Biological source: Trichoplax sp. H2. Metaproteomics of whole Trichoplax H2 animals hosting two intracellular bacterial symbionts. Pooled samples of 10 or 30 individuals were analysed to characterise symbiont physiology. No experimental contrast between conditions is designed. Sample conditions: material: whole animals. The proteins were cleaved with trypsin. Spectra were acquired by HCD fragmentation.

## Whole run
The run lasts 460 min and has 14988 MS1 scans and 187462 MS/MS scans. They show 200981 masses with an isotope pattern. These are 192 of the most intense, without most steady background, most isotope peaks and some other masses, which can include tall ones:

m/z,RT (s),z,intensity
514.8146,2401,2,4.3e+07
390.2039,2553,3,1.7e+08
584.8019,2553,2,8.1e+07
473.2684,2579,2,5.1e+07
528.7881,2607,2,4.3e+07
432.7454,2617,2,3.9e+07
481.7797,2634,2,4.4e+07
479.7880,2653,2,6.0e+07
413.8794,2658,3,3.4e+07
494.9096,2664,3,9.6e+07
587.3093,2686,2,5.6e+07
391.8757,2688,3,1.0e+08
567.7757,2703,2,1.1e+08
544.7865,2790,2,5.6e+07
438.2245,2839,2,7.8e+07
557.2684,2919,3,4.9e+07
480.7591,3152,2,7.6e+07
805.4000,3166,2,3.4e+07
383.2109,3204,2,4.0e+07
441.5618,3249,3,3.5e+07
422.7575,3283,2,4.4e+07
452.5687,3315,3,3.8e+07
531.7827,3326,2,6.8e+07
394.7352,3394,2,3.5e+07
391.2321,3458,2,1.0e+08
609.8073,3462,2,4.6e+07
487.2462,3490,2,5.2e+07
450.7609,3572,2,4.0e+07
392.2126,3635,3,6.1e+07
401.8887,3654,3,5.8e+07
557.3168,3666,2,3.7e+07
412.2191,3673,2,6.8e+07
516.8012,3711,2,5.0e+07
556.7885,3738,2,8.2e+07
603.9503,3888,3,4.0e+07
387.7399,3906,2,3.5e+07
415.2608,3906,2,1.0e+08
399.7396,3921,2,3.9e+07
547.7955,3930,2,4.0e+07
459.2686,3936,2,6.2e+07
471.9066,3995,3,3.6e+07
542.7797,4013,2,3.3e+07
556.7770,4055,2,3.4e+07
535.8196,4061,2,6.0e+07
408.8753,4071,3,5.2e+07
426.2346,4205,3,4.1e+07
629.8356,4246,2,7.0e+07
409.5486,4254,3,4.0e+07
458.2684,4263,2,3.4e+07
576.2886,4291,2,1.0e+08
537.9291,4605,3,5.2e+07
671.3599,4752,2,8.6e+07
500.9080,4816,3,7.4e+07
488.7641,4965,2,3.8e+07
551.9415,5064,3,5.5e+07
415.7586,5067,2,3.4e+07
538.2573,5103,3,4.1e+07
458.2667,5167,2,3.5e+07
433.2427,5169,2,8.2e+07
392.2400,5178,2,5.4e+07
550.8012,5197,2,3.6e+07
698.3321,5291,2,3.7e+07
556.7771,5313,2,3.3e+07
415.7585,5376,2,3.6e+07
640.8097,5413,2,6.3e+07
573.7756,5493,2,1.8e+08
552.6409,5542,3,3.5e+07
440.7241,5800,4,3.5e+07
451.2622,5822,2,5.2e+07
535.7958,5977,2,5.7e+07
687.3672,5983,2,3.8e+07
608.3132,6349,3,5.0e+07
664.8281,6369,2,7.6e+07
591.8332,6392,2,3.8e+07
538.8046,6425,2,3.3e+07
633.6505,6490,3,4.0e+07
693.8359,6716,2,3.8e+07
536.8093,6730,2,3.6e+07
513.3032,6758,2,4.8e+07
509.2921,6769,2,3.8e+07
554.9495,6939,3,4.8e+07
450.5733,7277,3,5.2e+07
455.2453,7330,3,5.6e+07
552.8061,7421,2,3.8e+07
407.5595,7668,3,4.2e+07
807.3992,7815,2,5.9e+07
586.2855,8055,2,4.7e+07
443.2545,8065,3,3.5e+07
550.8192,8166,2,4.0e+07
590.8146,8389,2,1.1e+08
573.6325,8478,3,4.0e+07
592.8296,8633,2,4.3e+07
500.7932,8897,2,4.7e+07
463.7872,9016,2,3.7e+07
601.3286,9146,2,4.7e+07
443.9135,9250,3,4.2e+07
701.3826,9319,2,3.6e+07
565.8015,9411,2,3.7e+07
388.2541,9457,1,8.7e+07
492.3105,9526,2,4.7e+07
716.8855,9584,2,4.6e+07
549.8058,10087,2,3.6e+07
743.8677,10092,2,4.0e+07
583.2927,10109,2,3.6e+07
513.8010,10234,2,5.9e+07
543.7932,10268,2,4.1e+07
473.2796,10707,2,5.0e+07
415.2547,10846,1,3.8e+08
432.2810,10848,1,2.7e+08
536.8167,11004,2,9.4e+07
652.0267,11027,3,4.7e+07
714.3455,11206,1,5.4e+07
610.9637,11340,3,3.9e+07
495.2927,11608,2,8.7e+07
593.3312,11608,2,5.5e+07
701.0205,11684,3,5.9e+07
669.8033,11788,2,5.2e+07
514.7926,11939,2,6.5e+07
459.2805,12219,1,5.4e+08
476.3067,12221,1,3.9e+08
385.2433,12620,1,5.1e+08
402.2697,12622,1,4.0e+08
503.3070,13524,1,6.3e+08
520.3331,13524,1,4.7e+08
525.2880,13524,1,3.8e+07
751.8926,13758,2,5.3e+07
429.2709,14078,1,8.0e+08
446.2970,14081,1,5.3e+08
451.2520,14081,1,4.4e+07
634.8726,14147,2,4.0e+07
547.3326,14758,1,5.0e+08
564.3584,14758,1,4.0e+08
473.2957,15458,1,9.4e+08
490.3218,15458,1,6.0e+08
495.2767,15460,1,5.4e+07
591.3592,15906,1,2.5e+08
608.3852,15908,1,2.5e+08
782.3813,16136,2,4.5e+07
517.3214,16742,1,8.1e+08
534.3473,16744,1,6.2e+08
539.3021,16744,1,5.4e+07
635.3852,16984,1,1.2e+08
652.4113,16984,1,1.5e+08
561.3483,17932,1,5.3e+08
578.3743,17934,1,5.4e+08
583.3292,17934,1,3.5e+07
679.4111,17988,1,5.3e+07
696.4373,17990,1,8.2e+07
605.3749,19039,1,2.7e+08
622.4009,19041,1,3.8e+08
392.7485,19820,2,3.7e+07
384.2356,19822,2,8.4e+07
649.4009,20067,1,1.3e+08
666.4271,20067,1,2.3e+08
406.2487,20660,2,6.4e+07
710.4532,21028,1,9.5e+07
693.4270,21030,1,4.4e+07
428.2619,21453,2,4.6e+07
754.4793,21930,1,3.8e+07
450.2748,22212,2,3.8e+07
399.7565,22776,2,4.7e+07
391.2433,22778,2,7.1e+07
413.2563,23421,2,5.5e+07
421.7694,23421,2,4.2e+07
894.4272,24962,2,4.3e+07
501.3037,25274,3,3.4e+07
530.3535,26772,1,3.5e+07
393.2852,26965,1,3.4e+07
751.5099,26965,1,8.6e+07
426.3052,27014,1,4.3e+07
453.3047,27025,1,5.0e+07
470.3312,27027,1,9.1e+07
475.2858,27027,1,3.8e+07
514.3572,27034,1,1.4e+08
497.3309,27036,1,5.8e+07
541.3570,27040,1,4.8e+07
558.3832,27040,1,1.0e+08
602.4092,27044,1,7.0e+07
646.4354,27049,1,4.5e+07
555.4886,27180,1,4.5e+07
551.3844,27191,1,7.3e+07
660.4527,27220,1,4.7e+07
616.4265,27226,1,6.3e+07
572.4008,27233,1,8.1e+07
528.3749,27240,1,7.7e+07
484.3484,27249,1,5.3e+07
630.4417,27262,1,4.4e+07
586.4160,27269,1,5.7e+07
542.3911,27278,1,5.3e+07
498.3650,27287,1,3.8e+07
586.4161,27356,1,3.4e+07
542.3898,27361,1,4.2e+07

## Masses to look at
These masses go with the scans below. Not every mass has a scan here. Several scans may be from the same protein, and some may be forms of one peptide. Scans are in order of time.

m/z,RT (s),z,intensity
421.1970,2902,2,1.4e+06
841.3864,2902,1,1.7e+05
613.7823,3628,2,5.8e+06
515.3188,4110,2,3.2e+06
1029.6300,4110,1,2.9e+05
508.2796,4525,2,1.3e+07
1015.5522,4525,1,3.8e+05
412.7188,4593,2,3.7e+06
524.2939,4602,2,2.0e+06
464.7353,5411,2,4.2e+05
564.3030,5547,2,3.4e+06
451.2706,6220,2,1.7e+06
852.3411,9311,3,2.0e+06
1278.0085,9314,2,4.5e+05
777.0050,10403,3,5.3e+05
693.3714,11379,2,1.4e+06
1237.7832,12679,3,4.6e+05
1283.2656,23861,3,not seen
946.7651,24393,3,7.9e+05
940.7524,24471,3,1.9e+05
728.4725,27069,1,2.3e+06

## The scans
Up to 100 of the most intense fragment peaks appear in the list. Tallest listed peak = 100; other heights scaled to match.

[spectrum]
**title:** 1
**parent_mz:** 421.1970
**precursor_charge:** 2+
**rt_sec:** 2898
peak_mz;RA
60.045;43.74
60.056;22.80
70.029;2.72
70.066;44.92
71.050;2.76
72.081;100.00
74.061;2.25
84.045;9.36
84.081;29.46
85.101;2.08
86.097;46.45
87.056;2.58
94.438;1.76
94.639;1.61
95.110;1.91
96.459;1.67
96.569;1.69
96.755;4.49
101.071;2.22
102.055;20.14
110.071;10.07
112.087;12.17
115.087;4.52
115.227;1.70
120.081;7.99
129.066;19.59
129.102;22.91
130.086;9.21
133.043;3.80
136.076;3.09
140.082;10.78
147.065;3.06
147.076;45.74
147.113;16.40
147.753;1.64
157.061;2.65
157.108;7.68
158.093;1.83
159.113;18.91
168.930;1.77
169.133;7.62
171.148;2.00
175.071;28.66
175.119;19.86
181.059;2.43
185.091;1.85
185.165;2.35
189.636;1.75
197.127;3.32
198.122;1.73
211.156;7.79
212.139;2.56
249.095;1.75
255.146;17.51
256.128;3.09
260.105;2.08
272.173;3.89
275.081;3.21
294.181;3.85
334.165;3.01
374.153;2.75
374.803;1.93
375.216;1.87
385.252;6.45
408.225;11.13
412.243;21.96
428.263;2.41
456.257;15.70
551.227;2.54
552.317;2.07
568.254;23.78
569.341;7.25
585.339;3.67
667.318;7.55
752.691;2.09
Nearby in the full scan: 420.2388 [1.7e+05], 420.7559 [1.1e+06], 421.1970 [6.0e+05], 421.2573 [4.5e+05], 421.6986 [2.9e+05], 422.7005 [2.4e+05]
Call: SSVC[Carbamidomethyl]NFK
How sure: 99%
Fragment assignments:
60.045 a_1+
72.081 immonium V
84.081 immonium K-NH3
87.056 immonium N
120.081 immonium F
129.102 y_1-H2O+
130.086 y_1-NH3+
133.043 immonium C(cam)
147.076 a_2+
147.113 y_1+
157.061 b_2-H2O+
175.071 b_2+
256.128 b_3-H2O+
294.181 y_2+
334.165 y_5++
408.225 y_3+
551.227 y_4-NH3+
568.254 y_4+
667.318 y_5+

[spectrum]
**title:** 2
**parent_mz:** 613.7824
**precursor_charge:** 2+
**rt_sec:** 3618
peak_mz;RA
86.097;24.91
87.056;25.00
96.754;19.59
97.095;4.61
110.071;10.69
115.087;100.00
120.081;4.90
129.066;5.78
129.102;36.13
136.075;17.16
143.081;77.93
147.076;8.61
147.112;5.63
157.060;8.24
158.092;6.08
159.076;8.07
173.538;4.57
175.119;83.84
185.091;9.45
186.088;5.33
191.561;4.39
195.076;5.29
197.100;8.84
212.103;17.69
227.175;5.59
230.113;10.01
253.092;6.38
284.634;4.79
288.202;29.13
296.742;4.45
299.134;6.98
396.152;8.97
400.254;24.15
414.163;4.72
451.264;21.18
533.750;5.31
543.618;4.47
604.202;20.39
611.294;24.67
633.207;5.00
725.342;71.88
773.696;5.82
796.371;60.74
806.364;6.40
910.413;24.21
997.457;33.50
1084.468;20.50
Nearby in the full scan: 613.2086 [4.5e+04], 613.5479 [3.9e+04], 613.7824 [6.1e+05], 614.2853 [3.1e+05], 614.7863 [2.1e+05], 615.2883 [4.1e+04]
Call: AASSNANC[Carbamidomethyl]YLR
How sure: 99%
Fragment assignments:
86.097 immonium L/I
87.056 immonium N
115.087 a_2+
136.075 immonium Y
143.081 b_2+
158.092 y_1-NH3+
159.076 internal AS
175.119 y_1+
186.088 internal NA
212.103 b_3-H2O+
230.113 b_3+
288.202 y_2+
299.134 b_4-H2O+
414.163 b_5-NH3+
451.264 y_3+
533.750 y_9-H2O++
611.294 y_4+
725.342 y_5+
796.371 y_6+
910.413 y_7+
997.457 y_8+
1084.468 y_9+

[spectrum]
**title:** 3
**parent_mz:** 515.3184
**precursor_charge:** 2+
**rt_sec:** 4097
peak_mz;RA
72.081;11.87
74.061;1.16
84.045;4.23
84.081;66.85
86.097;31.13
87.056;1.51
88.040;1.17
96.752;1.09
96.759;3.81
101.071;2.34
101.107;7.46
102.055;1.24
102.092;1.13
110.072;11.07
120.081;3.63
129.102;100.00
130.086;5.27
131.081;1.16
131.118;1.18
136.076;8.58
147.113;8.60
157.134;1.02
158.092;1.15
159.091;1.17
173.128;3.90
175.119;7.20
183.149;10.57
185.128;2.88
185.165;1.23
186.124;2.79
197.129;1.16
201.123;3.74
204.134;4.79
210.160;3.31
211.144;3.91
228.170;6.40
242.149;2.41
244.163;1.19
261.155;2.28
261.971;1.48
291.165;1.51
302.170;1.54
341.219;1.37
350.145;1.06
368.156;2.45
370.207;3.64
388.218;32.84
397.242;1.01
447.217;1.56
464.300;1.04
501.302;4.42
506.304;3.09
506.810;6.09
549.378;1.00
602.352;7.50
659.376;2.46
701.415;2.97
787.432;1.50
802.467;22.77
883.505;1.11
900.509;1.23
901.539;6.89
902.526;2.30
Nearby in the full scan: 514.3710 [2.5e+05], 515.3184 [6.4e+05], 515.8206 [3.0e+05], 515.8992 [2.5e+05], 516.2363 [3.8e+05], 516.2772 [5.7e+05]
Call: KVTVTLPSGK
How sure: 99%
Fragment assignments:
72.081 immonium V
74.061 immonium T
84.081 immonium K-NH3
86.097 immonium L/I
101.107 a_1+
129.102 y_1-H2O+
130.086 y_1-NH3+
147.113 y_1+
186.124 y_2-H2O+
204.134 y_2+
210.160 b_2-H2O+
211.144 b_2-NH3+
228.170 b_2+
242.149 y_5-H2O++
291.165 y_3+
302.170 internal TVT
370.207 y_4-H2O+
388.218 y_4+
501.302 y_5+
506.810 p-NH3++
602.352 y_6+
701.415 y_7+
802.467 y_8+
901.539 y_9+

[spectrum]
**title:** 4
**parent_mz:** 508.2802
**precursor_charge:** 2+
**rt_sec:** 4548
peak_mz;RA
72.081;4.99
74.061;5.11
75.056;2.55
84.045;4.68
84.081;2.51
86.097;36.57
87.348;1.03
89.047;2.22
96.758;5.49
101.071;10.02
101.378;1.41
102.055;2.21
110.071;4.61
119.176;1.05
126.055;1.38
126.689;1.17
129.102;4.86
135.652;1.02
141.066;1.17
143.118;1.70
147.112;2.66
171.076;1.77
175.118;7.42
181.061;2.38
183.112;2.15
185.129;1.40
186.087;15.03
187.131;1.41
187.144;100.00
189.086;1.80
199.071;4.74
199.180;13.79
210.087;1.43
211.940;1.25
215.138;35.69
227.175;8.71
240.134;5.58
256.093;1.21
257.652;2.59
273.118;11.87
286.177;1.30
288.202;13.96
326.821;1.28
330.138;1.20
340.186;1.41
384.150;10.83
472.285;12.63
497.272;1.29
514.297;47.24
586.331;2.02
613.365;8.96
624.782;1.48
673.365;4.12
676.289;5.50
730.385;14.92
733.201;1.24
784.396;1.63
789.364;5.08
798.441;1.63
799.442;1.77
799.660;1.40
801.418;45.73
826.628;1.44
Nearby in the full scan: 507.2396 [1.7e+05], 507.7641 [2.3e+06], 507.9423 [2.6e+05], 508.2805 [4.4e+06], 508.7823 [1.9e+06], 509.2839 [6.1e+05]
Call: TLAGSNPISR
How sure: 99%
Fragment assignments:
74.061 a_1+
86.097 immonium L/I
175.118 y_1+
185.129 internal LA
187.144 a_2+
215.138 b_2+
286.177 b_3+
330.138 internal AGSN
472.285 y_4+
586.331 y_5+
673.365 y_6+
730.385 y_7+
784.396 y_8-NH3+
801.418 y_8+

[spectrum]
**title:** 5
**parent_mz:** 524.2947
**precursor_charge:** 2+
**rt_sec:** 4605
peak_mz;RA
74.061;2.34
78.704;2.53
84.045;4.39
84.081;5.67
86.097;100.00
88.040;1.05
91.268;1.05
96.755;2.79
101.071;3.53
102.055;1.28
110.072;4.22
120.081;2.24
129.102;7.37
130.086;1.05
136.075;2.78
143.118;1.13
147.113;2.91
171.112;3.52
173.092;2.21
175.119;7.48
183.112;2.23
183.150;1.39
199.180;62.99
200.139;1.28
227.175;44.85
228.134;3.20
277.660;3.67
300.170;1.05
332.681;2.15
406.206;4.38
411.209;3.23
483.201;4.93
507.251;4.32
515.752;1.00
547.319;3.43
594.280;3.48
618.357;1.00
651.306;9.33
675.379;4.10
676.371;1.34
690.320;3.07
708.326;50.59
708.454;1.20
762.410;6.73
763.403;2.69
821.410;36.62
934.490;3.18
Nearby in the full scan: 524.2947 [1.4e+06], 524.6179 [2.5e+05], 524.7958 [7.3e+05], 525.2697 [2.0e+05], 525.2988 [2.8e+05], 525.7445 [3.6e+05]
Call: ILIGGSTGSSR
How sure: 99%
Fragment assignments:
74.061 immonium T
86.097 immonium L/I
143.118 internal IG-CO
171.112 internal IG
175.119 y_1+
199.180 a_2+
227.175 b_2+
228.134 internal IGG
406.206 y_4+
411.209 y_9++
507.251 y_5+
594.280 y_6+
651.306 y_7+
690.320 y_8-H2O+
708.326 y_8+
821.410 y_9+
934.490 y_10+

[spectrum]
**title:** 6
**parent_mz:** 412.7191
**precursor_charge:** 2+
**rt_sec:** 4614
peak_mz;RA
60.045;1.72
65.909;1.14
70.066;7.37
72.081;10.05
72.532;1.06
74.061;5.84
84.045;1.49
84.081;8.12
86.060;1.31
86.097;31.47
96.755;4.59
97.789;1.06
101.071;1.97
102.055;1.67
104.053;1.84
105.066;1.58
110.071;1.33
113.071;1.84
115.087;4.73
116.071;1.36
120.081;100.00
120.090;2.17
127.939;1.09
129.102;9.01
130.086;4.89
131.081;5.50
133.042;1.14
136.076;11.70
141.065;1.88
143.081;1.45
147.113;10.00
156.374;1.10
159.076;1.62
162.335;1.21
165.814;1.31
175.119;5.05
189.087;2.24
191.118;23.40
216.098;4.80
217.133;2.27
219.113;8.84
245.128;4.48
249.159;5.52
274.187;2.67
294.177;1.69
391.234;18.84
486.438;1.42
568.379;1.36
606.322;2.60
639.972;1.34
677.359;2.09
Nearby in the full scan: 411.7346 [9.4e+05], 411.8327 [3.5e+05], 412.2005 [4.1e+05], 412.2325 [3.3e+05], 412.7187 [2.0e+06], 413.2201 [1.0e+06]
Call: FASQPFK
How sure: 98%
Fragment assignments:
60.045 immonium S
70.066 immonium P
84.045 immonium Q-NH3
84.081 immonium K-NH3
101.071 immonium Q
120.081 immonium F
129.102 y_1-H2O+
130.086 y_1-NH3+
131.081 internal AS-CO
141.065 internal AS-H2O
147.113 y_1+
159.076 internal AS
191.118 a_2+
216.098 internal SQ
217.133 internal PF-CO
219.113 b_2+
245.128 internal PF
294.177 y_2+
391.234 y_3+
606.322 y_5+
677.359 y_6+

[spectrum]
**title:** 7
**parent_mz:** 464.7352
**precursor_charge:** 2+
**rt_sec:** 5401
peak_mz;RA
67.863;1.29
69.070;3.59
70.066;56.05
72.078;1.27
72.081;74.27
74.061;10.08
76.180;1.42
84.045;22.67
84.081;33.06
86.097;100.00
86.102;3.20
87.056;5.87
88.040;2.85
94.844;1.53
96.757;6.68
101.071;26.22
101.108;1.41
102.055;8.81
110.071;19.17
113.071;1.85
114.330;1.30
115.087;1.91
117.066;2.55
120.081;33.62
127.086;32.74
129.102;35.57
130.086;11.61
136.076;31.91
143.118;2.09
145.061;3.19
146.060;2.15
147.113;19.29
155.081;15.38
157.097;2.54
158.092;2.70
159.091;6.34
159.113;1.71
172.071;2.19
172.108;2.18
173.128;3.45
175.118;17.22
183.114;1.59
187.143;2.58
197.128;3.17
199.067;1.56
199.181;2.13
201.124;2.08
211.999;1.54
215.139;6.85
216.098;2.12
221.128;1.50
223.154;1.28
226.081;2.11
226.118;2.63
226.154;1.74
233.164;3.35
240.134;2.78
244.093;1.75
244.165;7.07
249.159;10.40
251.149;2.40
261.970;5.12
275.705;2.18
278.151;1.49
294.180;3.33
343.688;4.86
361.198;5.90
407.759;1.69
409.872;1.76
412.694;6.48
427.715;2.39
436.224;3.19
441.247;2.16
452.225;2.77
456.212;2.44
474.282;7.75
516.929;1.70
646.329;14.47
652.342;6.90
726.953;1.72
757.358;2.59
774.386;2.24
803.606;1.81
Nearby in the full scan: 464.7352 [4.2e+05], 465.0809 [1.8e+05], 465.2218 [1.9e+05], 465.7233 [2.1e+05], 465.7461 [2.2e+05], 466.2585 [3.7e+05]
Call: GPQGDIWR
How sure: 99%
Fragment assignments:
70.066 immonium P
84.045 immonium Q-NH3
86.097 immonium L/I
88.040 immonium D
101.071 immonium Q
127.086 a_2+
155.081 b_2+
158.092 y_1-NH3+
159.091 immonium W
175.118 y_1+
361.198 y_2+
427.715 y_7-NH3++
436.224 y_7++
474.282 y_3+
646.329 y_5+
757.358 y_6-NH3+
774.386 y_6+

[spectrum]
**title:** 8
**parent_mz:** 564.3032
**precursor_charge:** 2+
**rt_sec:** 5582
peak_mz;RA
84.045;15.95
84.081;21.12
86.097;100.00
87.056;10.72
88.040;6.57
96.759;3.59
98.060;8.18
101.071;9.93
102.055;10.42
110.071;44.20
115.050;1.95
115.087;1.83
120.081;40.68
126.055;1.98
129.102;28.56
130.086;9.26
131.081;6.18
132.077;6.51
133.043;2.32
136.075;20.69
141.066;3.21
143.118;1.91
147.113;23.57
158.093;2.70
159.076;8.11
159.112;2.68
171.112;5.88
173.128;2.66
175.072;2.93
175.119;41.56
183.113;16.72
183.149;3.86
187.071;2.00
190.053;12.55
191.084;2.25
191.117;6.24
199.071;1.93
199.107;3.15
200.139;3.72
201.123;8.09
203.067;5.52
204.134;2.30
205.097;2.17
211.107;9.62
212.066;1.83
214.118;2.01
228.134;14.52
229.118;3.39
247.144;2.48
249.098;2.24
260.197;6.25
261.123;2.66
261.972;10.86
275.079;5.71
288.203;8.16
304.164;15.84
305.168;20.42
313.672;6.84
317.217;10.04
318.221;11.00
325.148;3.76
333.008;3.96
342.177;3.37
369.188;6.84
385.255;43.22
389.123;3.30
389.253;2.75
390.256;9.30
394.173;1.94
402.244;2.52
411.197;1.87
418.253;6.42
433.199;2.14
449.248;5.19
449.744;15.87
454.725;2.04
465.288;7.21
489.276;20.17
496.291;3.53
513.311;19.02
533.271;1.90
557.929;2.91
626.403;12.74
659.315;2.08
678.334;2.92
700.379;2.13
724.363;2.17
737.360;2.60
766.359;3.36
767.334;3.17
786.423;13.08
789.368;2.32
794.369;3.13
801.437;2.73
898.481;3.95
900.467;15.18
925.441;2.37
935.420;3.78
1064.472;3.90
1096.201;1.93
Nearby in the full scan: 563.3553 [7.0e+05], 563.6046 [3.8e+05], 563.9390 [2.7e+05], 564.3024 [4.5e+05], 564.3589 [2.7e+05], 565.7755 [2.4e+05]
Call: LNNC[Carbamidomethyl]IQPIR
How sure: 99%
Fragment assignments:
84.045 immonium Q-NH3
86.097 immonium L/I
87.056 immonium N
101.071 immonium Q
133.043 immonium C(cam)
158.093 y_1-NH3+
175.119 y_1+
200.139 a_2+
211.107 b_2-NH3+
228.134 b_2+
288.203 y_2+
325.148 b_3-NH3+
342.177 b_3+
385.255 y_3+
389.123 internal NNC[Carbamidomethyl]
496.291 y_4-NH3+
513.311 y_4+
626.403 y_5+
786.423 y_6+
900.467 y_7+

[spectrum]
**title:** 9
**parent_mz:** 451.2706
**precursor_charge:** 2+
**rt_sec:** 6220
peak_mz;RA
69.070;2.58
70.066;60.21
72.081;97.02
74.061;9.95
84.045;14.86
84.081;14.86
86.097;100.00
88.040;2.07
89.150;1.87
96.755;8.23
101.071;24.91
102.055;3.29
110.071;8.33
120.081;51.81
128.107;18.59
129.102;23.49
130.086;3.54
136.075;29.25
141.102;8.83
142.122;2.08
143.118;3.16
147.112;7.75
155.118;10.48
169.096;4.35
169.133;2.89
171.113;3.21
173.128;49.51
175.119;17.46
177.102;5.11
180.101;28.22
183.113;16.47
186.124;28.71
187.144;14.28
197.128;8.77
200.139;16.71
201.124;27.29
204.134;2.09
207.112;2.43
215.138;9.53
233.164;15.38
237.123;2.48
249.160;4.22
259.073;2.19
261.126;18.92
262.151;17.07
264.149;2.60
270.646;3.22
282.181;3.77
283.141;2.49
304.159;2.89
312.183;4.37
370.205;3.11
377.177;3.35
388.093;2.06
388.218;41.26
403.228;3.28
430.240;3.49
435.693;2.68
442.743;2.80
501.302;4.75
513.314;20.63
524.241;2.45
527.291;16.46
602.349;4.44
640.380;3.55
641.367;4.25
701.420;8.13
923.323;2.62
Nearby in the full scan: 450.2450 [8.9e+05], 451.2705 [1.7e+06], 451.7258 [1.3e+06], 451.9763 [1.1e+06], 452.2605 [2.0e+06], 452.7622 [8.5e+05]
Against scan 3, the neutral mass is about 128.10 Da lighter. Shared peaks include scan 3's y_1+, y_2+, y_4+, y_5+, y_6+ and y_7+.
Call: VTVTLPSGK
How sure: 99%
Fragment assignments:
70.066 immonium P
72.081 immonium V
74.061 immonium T
84.081 immonium K-NH3
86.097 immonium L/I
129.102 y_1-H2O+
130.086 y_1-NH3+
147.112 y_1+
173.128 a_2+
183.113 b_2-H2O+
186.124 y_2-H2O+
187.144 internal TL-CO
197.128 internal TL-H2O
201.124 b_2+
204.134 y_2+
215.138 internal TL
282.181 b_3-H2O+
370.205 y_4-H2O+
388.218 y_4+
501.302 y_5+
602.349 y_6+
701.420 y_7+

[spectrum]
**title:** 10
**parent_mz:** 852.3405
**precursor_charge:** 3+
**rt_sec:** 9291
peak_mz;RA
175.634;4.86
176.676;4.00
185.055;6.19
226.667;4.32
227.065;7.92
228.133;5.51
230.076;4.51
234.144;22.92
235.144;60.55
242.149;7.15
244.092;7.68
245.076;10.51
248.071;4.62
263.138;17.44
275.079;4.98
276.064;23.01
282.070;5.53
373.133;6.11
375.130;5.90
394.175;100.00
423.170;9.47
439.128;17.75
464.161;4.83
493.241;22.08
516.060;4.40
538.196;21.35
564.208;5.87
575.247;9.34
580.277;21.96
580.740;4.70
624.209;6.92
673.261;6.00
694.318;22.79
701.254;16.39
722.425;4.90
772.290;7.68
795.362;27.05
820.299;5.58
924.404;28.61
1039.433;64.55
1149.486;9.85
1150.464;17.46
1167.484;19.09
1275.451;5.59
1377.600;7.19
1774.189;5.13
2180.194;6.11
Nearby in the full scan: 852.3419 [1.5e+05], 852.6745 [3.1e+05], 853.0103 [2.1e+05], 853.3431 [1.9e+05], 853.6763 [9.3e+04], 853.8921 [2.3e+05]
Call: YVC[Carbamidomethyl]DYANDC[Carbamidomethyl]GGLQDETNSVC[Carbamidomethyl]SK
How sure: 99%
Fragment assignments:
227.065 internal DE-H2O
228.133 internal GGL
230.076 internal ND
234.144 y_2+
235.144 a_2+
242.149 internal LQ
244.092 internal QD
245.076 internal DE
248.071 internal C[Carbamidomethyl]S
263.138 b_2+
275.079 internal C[Carbamidomethyl]GG
276.064 internal C[Carbamidomethyl]D
373.133 internal QDE
375.130 internal VC[Carbamidomethyl]D
394.175 y_3+
423.170 b_3+
439.128 internal C[Carbamidomethyl]DY
493.241 y_4+
538.196 b_4+
575.247 y_10-H2O++
580.277 y_5+
673.261 a_5+
694.318 y_6+
701.254 b_5+
772.290 b_6+
795.362 y_7+
924.404 y_8+
1039.433 y_9+
1149.486 y_10-H2O+
1150.464 y_10-NH3+
1167.484 y_10+
1275.451 b_11+
1377.600 y_13-NH3+

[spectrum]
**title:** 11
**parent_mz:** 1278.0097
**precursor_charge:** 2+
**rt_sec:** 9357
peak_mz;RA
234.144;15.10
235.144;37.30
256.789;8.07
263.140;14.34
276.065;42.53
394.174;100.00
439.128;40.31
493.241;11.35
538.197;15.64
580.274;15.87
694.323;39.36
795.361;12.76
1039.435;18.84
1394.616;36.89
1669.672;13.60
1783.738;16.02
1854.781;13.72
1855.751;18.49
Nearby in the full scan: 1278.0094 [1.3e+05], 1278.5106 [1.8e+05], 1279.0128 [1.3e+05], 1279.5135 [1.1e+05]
Same neutral mass as scan 10, at another charge. Shared peaks include scan 10's b_4+, y_2+, y_3+, y_4+, y_5+, y_6+, y_7+ and y_9+.
Call: YVC[Carbamidomethyl]DYANDC[Carbamidomethyl]GGLQDETNSVC[Carbamidomethyl]SK
How sure: 99%
Fragment assignments:
234.144 y_2+
235.144 a_2+
263.140 b_2+
276.065 internal C[Carbamidomethyl]D
394.174 y_3+
439.128 internal C[Carbamidomethyl]DY
493.241 y_4+
538.197 b_4+
580.274 y_5+
694.323 y_6+
795.361 y_7+
1039.435 y_9+
1394.616 y_13+
1669.672 y_15+
1783.738 y_16+
1854.781 y_17+

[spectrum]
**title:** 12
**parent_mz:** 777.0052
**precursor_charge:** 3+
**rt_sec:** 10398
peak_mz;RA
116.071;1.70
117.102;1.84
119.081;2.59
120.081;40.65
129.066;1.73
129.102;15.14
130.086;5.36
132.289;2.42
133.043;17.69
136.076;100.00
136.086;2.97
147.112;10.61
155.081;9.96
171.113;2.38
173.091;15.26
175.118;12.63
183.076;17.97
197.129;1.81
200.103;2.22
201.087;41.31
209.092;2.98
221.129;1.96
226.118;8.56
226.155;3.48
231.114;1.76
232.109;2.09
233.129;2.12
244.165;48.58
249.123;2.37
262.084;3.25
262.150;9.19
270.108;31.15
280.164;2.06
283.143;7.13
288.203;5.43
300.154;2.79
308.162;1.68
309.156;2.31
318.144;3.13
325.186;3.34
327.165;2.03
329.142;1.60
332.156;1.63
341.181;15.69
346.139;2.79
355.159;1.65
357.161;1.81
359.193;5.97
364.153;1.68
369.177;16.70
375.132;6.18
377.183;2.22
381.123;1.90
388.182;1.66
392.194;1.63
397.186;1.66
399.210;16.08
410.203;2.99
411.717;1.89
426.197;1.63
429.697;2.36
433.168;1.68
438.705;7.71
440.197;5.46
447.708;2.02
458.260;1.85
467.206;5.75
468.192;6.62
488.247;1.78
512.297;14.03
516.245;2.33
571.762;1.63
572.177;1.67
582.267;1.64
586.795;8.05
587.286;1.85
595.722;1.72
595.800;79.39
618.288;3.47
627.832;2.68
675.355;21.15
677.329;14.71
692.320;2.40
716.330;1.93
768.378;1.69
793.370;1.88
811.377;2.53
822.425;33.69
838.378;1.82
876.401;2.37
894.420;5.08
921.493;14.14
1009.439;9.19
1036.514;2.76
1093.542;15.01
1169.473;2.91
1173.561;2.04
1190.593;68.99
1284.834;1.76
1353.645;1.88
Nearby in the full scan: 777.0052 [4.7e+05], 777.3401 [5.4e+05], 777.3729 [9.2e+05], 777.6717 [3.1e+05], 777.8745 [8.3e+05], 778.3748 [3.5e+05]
Call: QPVC[Carbamidomethyl]PQTTFTC[Carbamidomethyl]GNGYC[Carbamidomethyl]VDPK
How sure: 99%
Fragment assignments:
120.081 immonium F
129.102 y_1-H2O+
130.086 y_1-NH3+
133.043 immonium C(cam)
136.076 immonium Y
147.112 y_1+
209.092 b_2-NH3+
226.118 b_2+
226.155 y_2-H2O+
244.165 y_2+
308.162 b_3-NH3+
309.156 internal PQT-H2O
325.186 b_3+
327.165 internal PQT
341.181 y_3-H2O+
357.161 internal PVC[Carbamidomethyl]
359.193 y_3+
375.132 internal C[Carbamidomethyl]VD
381.123 internal GYC[Carbamidomethyl]
458.260 y_4+
467.206 b_4-H2O+
468.192 b_4-NH3+
582.267 b_5+
618.288 y_5+
692.320 b_6-H2O+
793.370 b_7-H2O+
811.377 b_7+
838.378 y_7+
894.420 b_8-H2O+
1009.439 y_9+
1169.473 y_10+

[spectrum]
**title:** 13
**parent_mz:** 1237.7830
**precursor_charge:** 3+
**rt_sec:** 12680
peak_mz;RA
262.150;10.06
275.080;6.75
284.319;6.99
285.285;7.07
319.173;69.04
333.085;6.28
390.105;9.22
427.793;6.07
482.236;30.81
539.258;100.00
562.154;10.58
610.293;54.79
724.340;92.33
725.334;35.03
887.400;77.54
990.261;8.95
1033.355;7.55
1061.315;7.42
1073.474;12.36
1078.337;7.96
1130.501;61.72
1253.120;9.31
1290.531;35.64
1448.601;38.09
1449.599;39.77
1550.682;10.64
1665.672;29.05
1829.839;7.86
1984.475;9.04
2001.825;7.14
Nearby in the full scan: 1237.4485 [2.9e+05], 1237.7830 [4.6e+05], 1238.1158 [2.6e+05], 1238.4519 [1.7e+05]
Call: NDC[Carbamidomethyl]GDNSDEANC[Carbamidomethyl]GTNC[Carbamidomethyl]NFDTGTC[Carbamidomethyl]GWYNAGYGSR with an M+2 precursor
How sure: 65%
Close rivals: NDC[Carbamidomethyl]GDNSDEANC[Carbamidomethyl]GTNC[Carbamidomethyl]N[Deamidated]FDTGTC[Carbamidomethyl]GWYNAGYGSR with an M+1 precursor 10%; NDC[Carbamidomethyl]GDNSDEANC[Carbamidomethyl]GTN[Deamidated]C[Carbamidomethyl]NFDTGTC[Carbamidomethyl]GWYNAGYGSR with an M+1 precursor 5%; NDC[Carbamidomethyl]GDNSDEAN[Deamidated]C[Carbamidomethyl]GTNC[Carbamidomethyl]NFDTGTC[Carbamidomethyl]GWYNAGYGSR with an M+1 precursor 5%
The 1 Da shift has two readings: isotope or deamidation.
Fragment assignments, assuming the first:
262.150 y_2+
275.080 internal NC[Carbamidomethyl]
319.173 y_3+
333.085 internal DC[Carbamidomethyl]G
390.105 b_3+
482.236 y_4+
539.258 y_5+
562.154 b_5+
610.293 y_6+
724.340 y_7+
887.400 y_8+
1061.315 b_10-NH3+
1073.474 y_9+
1078.337 b_10+
1130.501 y_10+
1290.531 y_11+
1448.601 y_13+
1449.599 y_13+ isotope

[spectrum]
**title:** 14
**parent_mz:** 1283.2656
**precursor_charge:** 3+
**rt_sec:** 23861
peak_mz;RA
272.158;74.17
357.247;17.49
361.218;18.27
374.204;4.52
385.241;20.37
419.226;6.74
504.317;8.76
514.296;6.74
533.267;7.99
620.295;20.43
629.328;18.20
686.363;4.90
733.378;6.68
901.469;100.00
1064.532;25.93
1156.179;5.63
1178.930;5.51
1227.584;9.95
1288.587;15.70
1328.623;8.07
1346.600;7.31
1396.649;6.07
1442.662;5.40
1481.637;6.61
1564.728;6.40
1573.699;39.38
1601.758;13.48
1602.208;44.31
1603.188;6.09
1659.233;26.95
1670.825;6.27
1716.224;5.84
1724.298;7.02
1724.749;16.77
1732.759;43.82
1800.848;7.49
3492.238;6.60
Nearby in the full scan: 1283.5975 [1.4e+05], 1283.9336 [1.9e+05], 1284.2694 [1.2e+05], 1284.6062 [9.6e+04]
Call: TGLIFNGPSGDVDTGASTGHYMNLNTYYPALSGDVSR
How sure: 90%
Fragment assignments:
272.158 b_3+
357.247 a_4+
361.218 y_3+
385.241 b_4+
514.296 b_5-H2O+
533.267 y_5+
620.295 y_6+
629.328 b_6-NH3+
733.378 y_7+
901.469 y_9+
1064.532 y_10+
1227.584 y_11+
1328.623 y_12+
1442.662 y_13+
1800.848 y_16+

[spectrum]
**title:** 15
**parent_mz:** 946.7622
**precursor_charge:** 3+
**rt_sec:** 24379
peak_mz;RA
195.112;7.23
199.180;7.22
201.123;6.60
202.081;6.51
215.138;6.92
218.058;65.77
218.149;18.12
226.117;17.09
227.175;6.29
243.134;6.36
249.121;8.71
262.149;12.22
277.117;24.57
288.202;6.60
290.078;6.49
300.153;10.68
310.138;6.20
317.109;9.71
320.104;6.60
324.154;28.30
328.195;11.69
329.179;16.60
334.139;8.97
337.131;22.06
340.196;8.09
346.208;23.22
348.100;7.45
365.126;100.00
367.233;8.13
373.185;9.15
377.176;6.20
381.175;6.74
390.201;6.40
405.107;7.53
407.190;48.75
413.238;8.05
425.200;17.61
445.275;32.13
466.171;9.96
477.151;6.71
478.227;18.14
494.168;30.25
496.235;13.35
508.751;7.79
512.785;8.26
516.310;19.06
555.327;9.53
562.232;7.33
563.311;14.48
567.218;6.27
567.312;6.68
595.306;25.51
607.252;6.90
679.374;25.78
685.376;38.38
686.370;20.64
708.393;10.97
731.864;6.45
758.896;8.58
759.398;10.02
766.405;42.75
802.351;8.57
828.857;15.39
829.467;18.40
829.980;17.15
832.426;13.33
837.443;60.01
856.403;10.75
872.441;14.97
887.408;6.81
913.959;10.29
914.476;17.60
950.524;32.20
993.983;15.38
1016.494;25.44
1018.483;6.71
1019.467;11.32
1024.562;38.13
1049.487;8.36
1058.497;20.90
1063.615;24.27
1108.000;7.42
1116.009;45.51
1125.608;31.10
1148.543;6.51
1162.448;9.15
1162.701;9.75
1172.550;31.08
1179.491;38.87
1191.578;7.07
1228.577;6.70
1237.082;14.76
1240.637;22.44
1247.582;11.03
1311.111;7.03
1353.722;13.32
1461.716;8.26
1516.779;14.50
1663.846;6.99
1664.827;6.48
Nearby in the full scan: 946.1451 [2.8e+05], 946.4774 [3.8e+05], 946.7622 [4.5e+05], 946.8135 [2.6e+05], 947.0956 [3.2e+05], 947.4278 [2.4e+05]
Call: C[Carbamidomethyl]GFELDEC[Carbamidomethyl]YFYLDTPNKPNWIR with an M+1 precursor
How sure: 99%
Fragment assignments:
218.058 b_2+
288.202 y_2+
334.139 internal GFE
337.131 a_3+
340.196 internal PNK
365.126 b_3+
390.201 internal FEL
405.107 internal DEC[Carbamidomethyl]
466.171 a_4+
494.168 b_4+
512.785 y_8++
563.311 y_9++
607.252 b_5+
685.376 y_5+
758.896 y_12++
759.398 y_12++ isotope
832.426 y_13++
913.959 y_14++
993.983 y_15++
1024.562 y_8+
1049.487 y_16-H2O++
1058.497 y_16++
1116.009 y_17++
1125.608 y_9+
1172.550 y_18++
1237.082 y_19++
1240.637 y_10+
1353.722 y_11+
1516.779 y_12+
1663.846 y_13+

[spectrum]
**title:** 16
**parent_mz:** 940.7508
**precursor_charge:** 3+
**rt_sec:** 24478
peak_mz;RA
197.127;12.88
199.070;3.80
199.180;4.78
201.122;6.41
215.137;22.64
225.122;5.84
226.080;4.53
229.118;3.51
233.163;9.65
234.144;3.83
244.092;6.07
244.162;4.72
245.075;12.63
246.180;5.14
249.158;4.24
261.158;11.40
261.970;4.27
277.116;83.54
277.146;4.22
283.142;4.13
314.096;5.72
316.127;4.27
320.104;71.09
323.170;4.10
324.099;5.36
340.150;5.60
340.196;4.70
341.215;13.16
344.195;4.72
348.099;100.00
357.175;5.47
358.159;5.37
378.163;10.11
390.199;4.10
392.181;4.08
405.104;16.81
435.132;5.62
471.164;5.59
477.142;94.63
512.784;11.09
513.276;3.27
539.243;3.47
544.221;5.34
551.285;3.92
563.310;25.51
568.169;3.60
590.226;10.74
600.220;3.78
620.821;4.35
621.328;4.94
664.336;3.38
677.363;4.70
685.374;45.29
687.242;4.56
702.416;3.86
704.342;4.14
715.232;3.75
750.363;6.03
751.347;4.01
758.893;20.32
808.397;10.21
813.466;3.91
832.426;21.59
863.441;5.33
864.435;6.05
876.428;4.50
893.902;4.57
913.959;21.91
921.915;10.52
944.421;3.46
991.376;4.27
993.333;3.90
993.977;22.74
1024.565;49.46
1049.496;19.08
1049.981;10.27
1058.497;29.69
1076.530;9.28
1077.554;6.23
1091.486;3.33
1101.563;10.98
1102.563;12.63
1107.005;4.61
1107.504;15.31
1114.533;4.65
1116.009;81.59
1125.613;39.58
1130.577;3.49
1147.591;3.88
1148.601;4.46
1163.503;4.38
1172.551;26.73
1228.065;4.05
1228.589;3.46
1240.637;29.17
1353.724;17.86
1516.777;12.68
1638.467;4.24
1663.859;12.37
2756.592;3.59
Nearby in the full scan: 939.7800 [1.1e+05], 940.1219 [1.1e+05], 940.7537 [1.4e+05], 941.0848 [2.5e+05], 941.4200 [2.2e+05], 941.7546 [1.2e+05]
Call: C[Pyro-carbamidomethyl]GFELDEC[Carbamidomethyl]YFYLDTPNKPNWIR
How sure: 70%
Fragment assignments:
201.122 internal LD-CO
229.118 internal LD
245.075 internal DE
277.116 internal FE
320.104 a_3+
324.099 internal C[Carbamidomethyl]Y
340.150 internal ELD-H2O
340.196 internal PNK
348.099 b_3+
358.159 internal ELD
390.199 internal FEL
392.181 internal YLD
405.104 internal DEC[Carbamidomethyl]
471.164 internal C[Carbamidomethyl]YF
477.142 b_4+
512.784 y_8++
539.243 internal FYLD
563.310 y_9++
568.169 internal DEC[Carbamidomethyl]Y
590.226 b_5+
620.821 y_10++
621.328 y_10++ isotope
677.363 y_11++
685.374 y_5+
687.242 b_6-H2O+
758.893 y_12++
813.466 y_6+
832.426 y_13++
913.959 y_14++
993.977 y_15++
1024.565 y_8+
1049.496 y_16-H2O++
1049.981 y_16-NH3++
1058.497 y_16++
1107.005 y_17-H2O++
1107.504 y_17-NH3++
1116.009 y_17++
1125.613 y_9+
1172.551 y_18++
1228.065 y_19-H2O++
1240.637 y_10+
1353.724 y_11+
1516.777 y_12+
1663.859 y_13+

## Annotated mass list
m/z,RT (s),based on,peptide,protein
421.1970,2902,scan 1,SSVC[Carbamidomethyl]NFK,MAM domain-containing protein (B3S5U0)
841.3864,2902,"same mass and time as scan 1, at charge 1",SSVC[Carbamidomethyl]NFK,MAM domain-containing protein (B3S5U0)
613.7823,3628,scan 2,AASSNANC[Carbamidomethyl]YLR,MAM domain-containing protein (B3S5U0)
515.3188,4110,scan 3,KVTVTLPSGK,MAM domain-containing protein (B3S5U0)
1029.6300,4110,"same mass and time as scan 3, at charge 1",KVTVTLPSGK,MAM domain-containing protein (B3S5U0)
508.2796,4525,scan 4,TLAGSNPISR,MAM domain-containing protein (B3S5U0)
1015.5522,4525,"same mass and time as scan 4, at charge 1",TLAGSNPISR,MAM domain-containing protein (B3S5U0)
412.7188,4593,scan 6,FASQPFK,MAM domain-containing protein (B3S5U0)
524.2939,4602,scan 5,ILIGGSTGSSR,MAM domain-containing protein (B3S5U0)
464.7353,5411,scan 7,GPQGDIWR,MAM domain-containing protein (B3S5U0)
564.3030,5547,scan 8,LNNC[Carbamidomethyl]IQPIR,MAM domain-containing protein (B3S5U0)
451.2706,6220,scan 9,VTVTLPSGK,MAM domain-containing protein (B3S5U0)
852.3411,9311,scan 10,YVC[Carbamidomethyl]DYANDC[Carbamidomethyl]GGLQDETNSVC[Carbamidomethyl]SK,MAM domain-containing protein (B3S5U0)
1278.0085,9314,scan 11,YVC[Carbamidomethyl]DYANDC[Carbamidomethyl]GGLQDETNSVC[Carbamidomethyl]SK,MAM domain-containing protein (B3S5U0)
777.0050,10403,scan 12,QPVC[Carbamidomethyl]PQTTFTC[Carbamidomethyl]GNGYC[Carbamidomethyl]VDPK,MAM domain-containing protein (B3S5U0)
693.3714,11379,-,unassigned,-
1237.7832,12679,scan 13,NDC[Carbamidomethyl]GDNSDEANC[Carbamidomethyl]GTNC[Carbamidomethyl]NFDTGTC[Carbamidomethyl]GWYNAGYGSR with an M+2 precursor (uncertain),MAM domain-containing protein (B3S5U0)
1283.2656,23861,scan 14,TGLIFNGPSGDVDTGASTGHYMNLNTYYPALSGDVSR,MAM domain-containing protein (B3S5U0)
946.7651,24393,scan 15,C[Carbamidomethyl]GFELDEC[Carbamidomethyl]YFYLDTPNKPNWIR with an M+1 precursor,MAM domain-containing protein (B3S5U0)
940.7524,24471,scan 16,C[Pyro-carbamidomethyl]GFELDEC[Carbamidomethyl]YFYLDTPNKPNWIR (uncertain),"MAM domain-containing protein (B3S5U0), if the peptide is right"
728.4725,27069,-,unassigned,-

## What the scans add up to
- Scans 1, 2, 3, 4, 5, 6, 7, 8, 9, 10, 11, 12, 13, 14 and 15: 14 peptides of MAM domain-containing protein (TRIADDRAFT_64188, B3S5U0, Trichoplax adhaerens). These scans cover residues 3073-3090, 3350-3400, 3406-3427, 3429-3483, 3606-3645, 3651-3660 and 3765-3775 of its 4197 residues. Scan 16 may belong here too.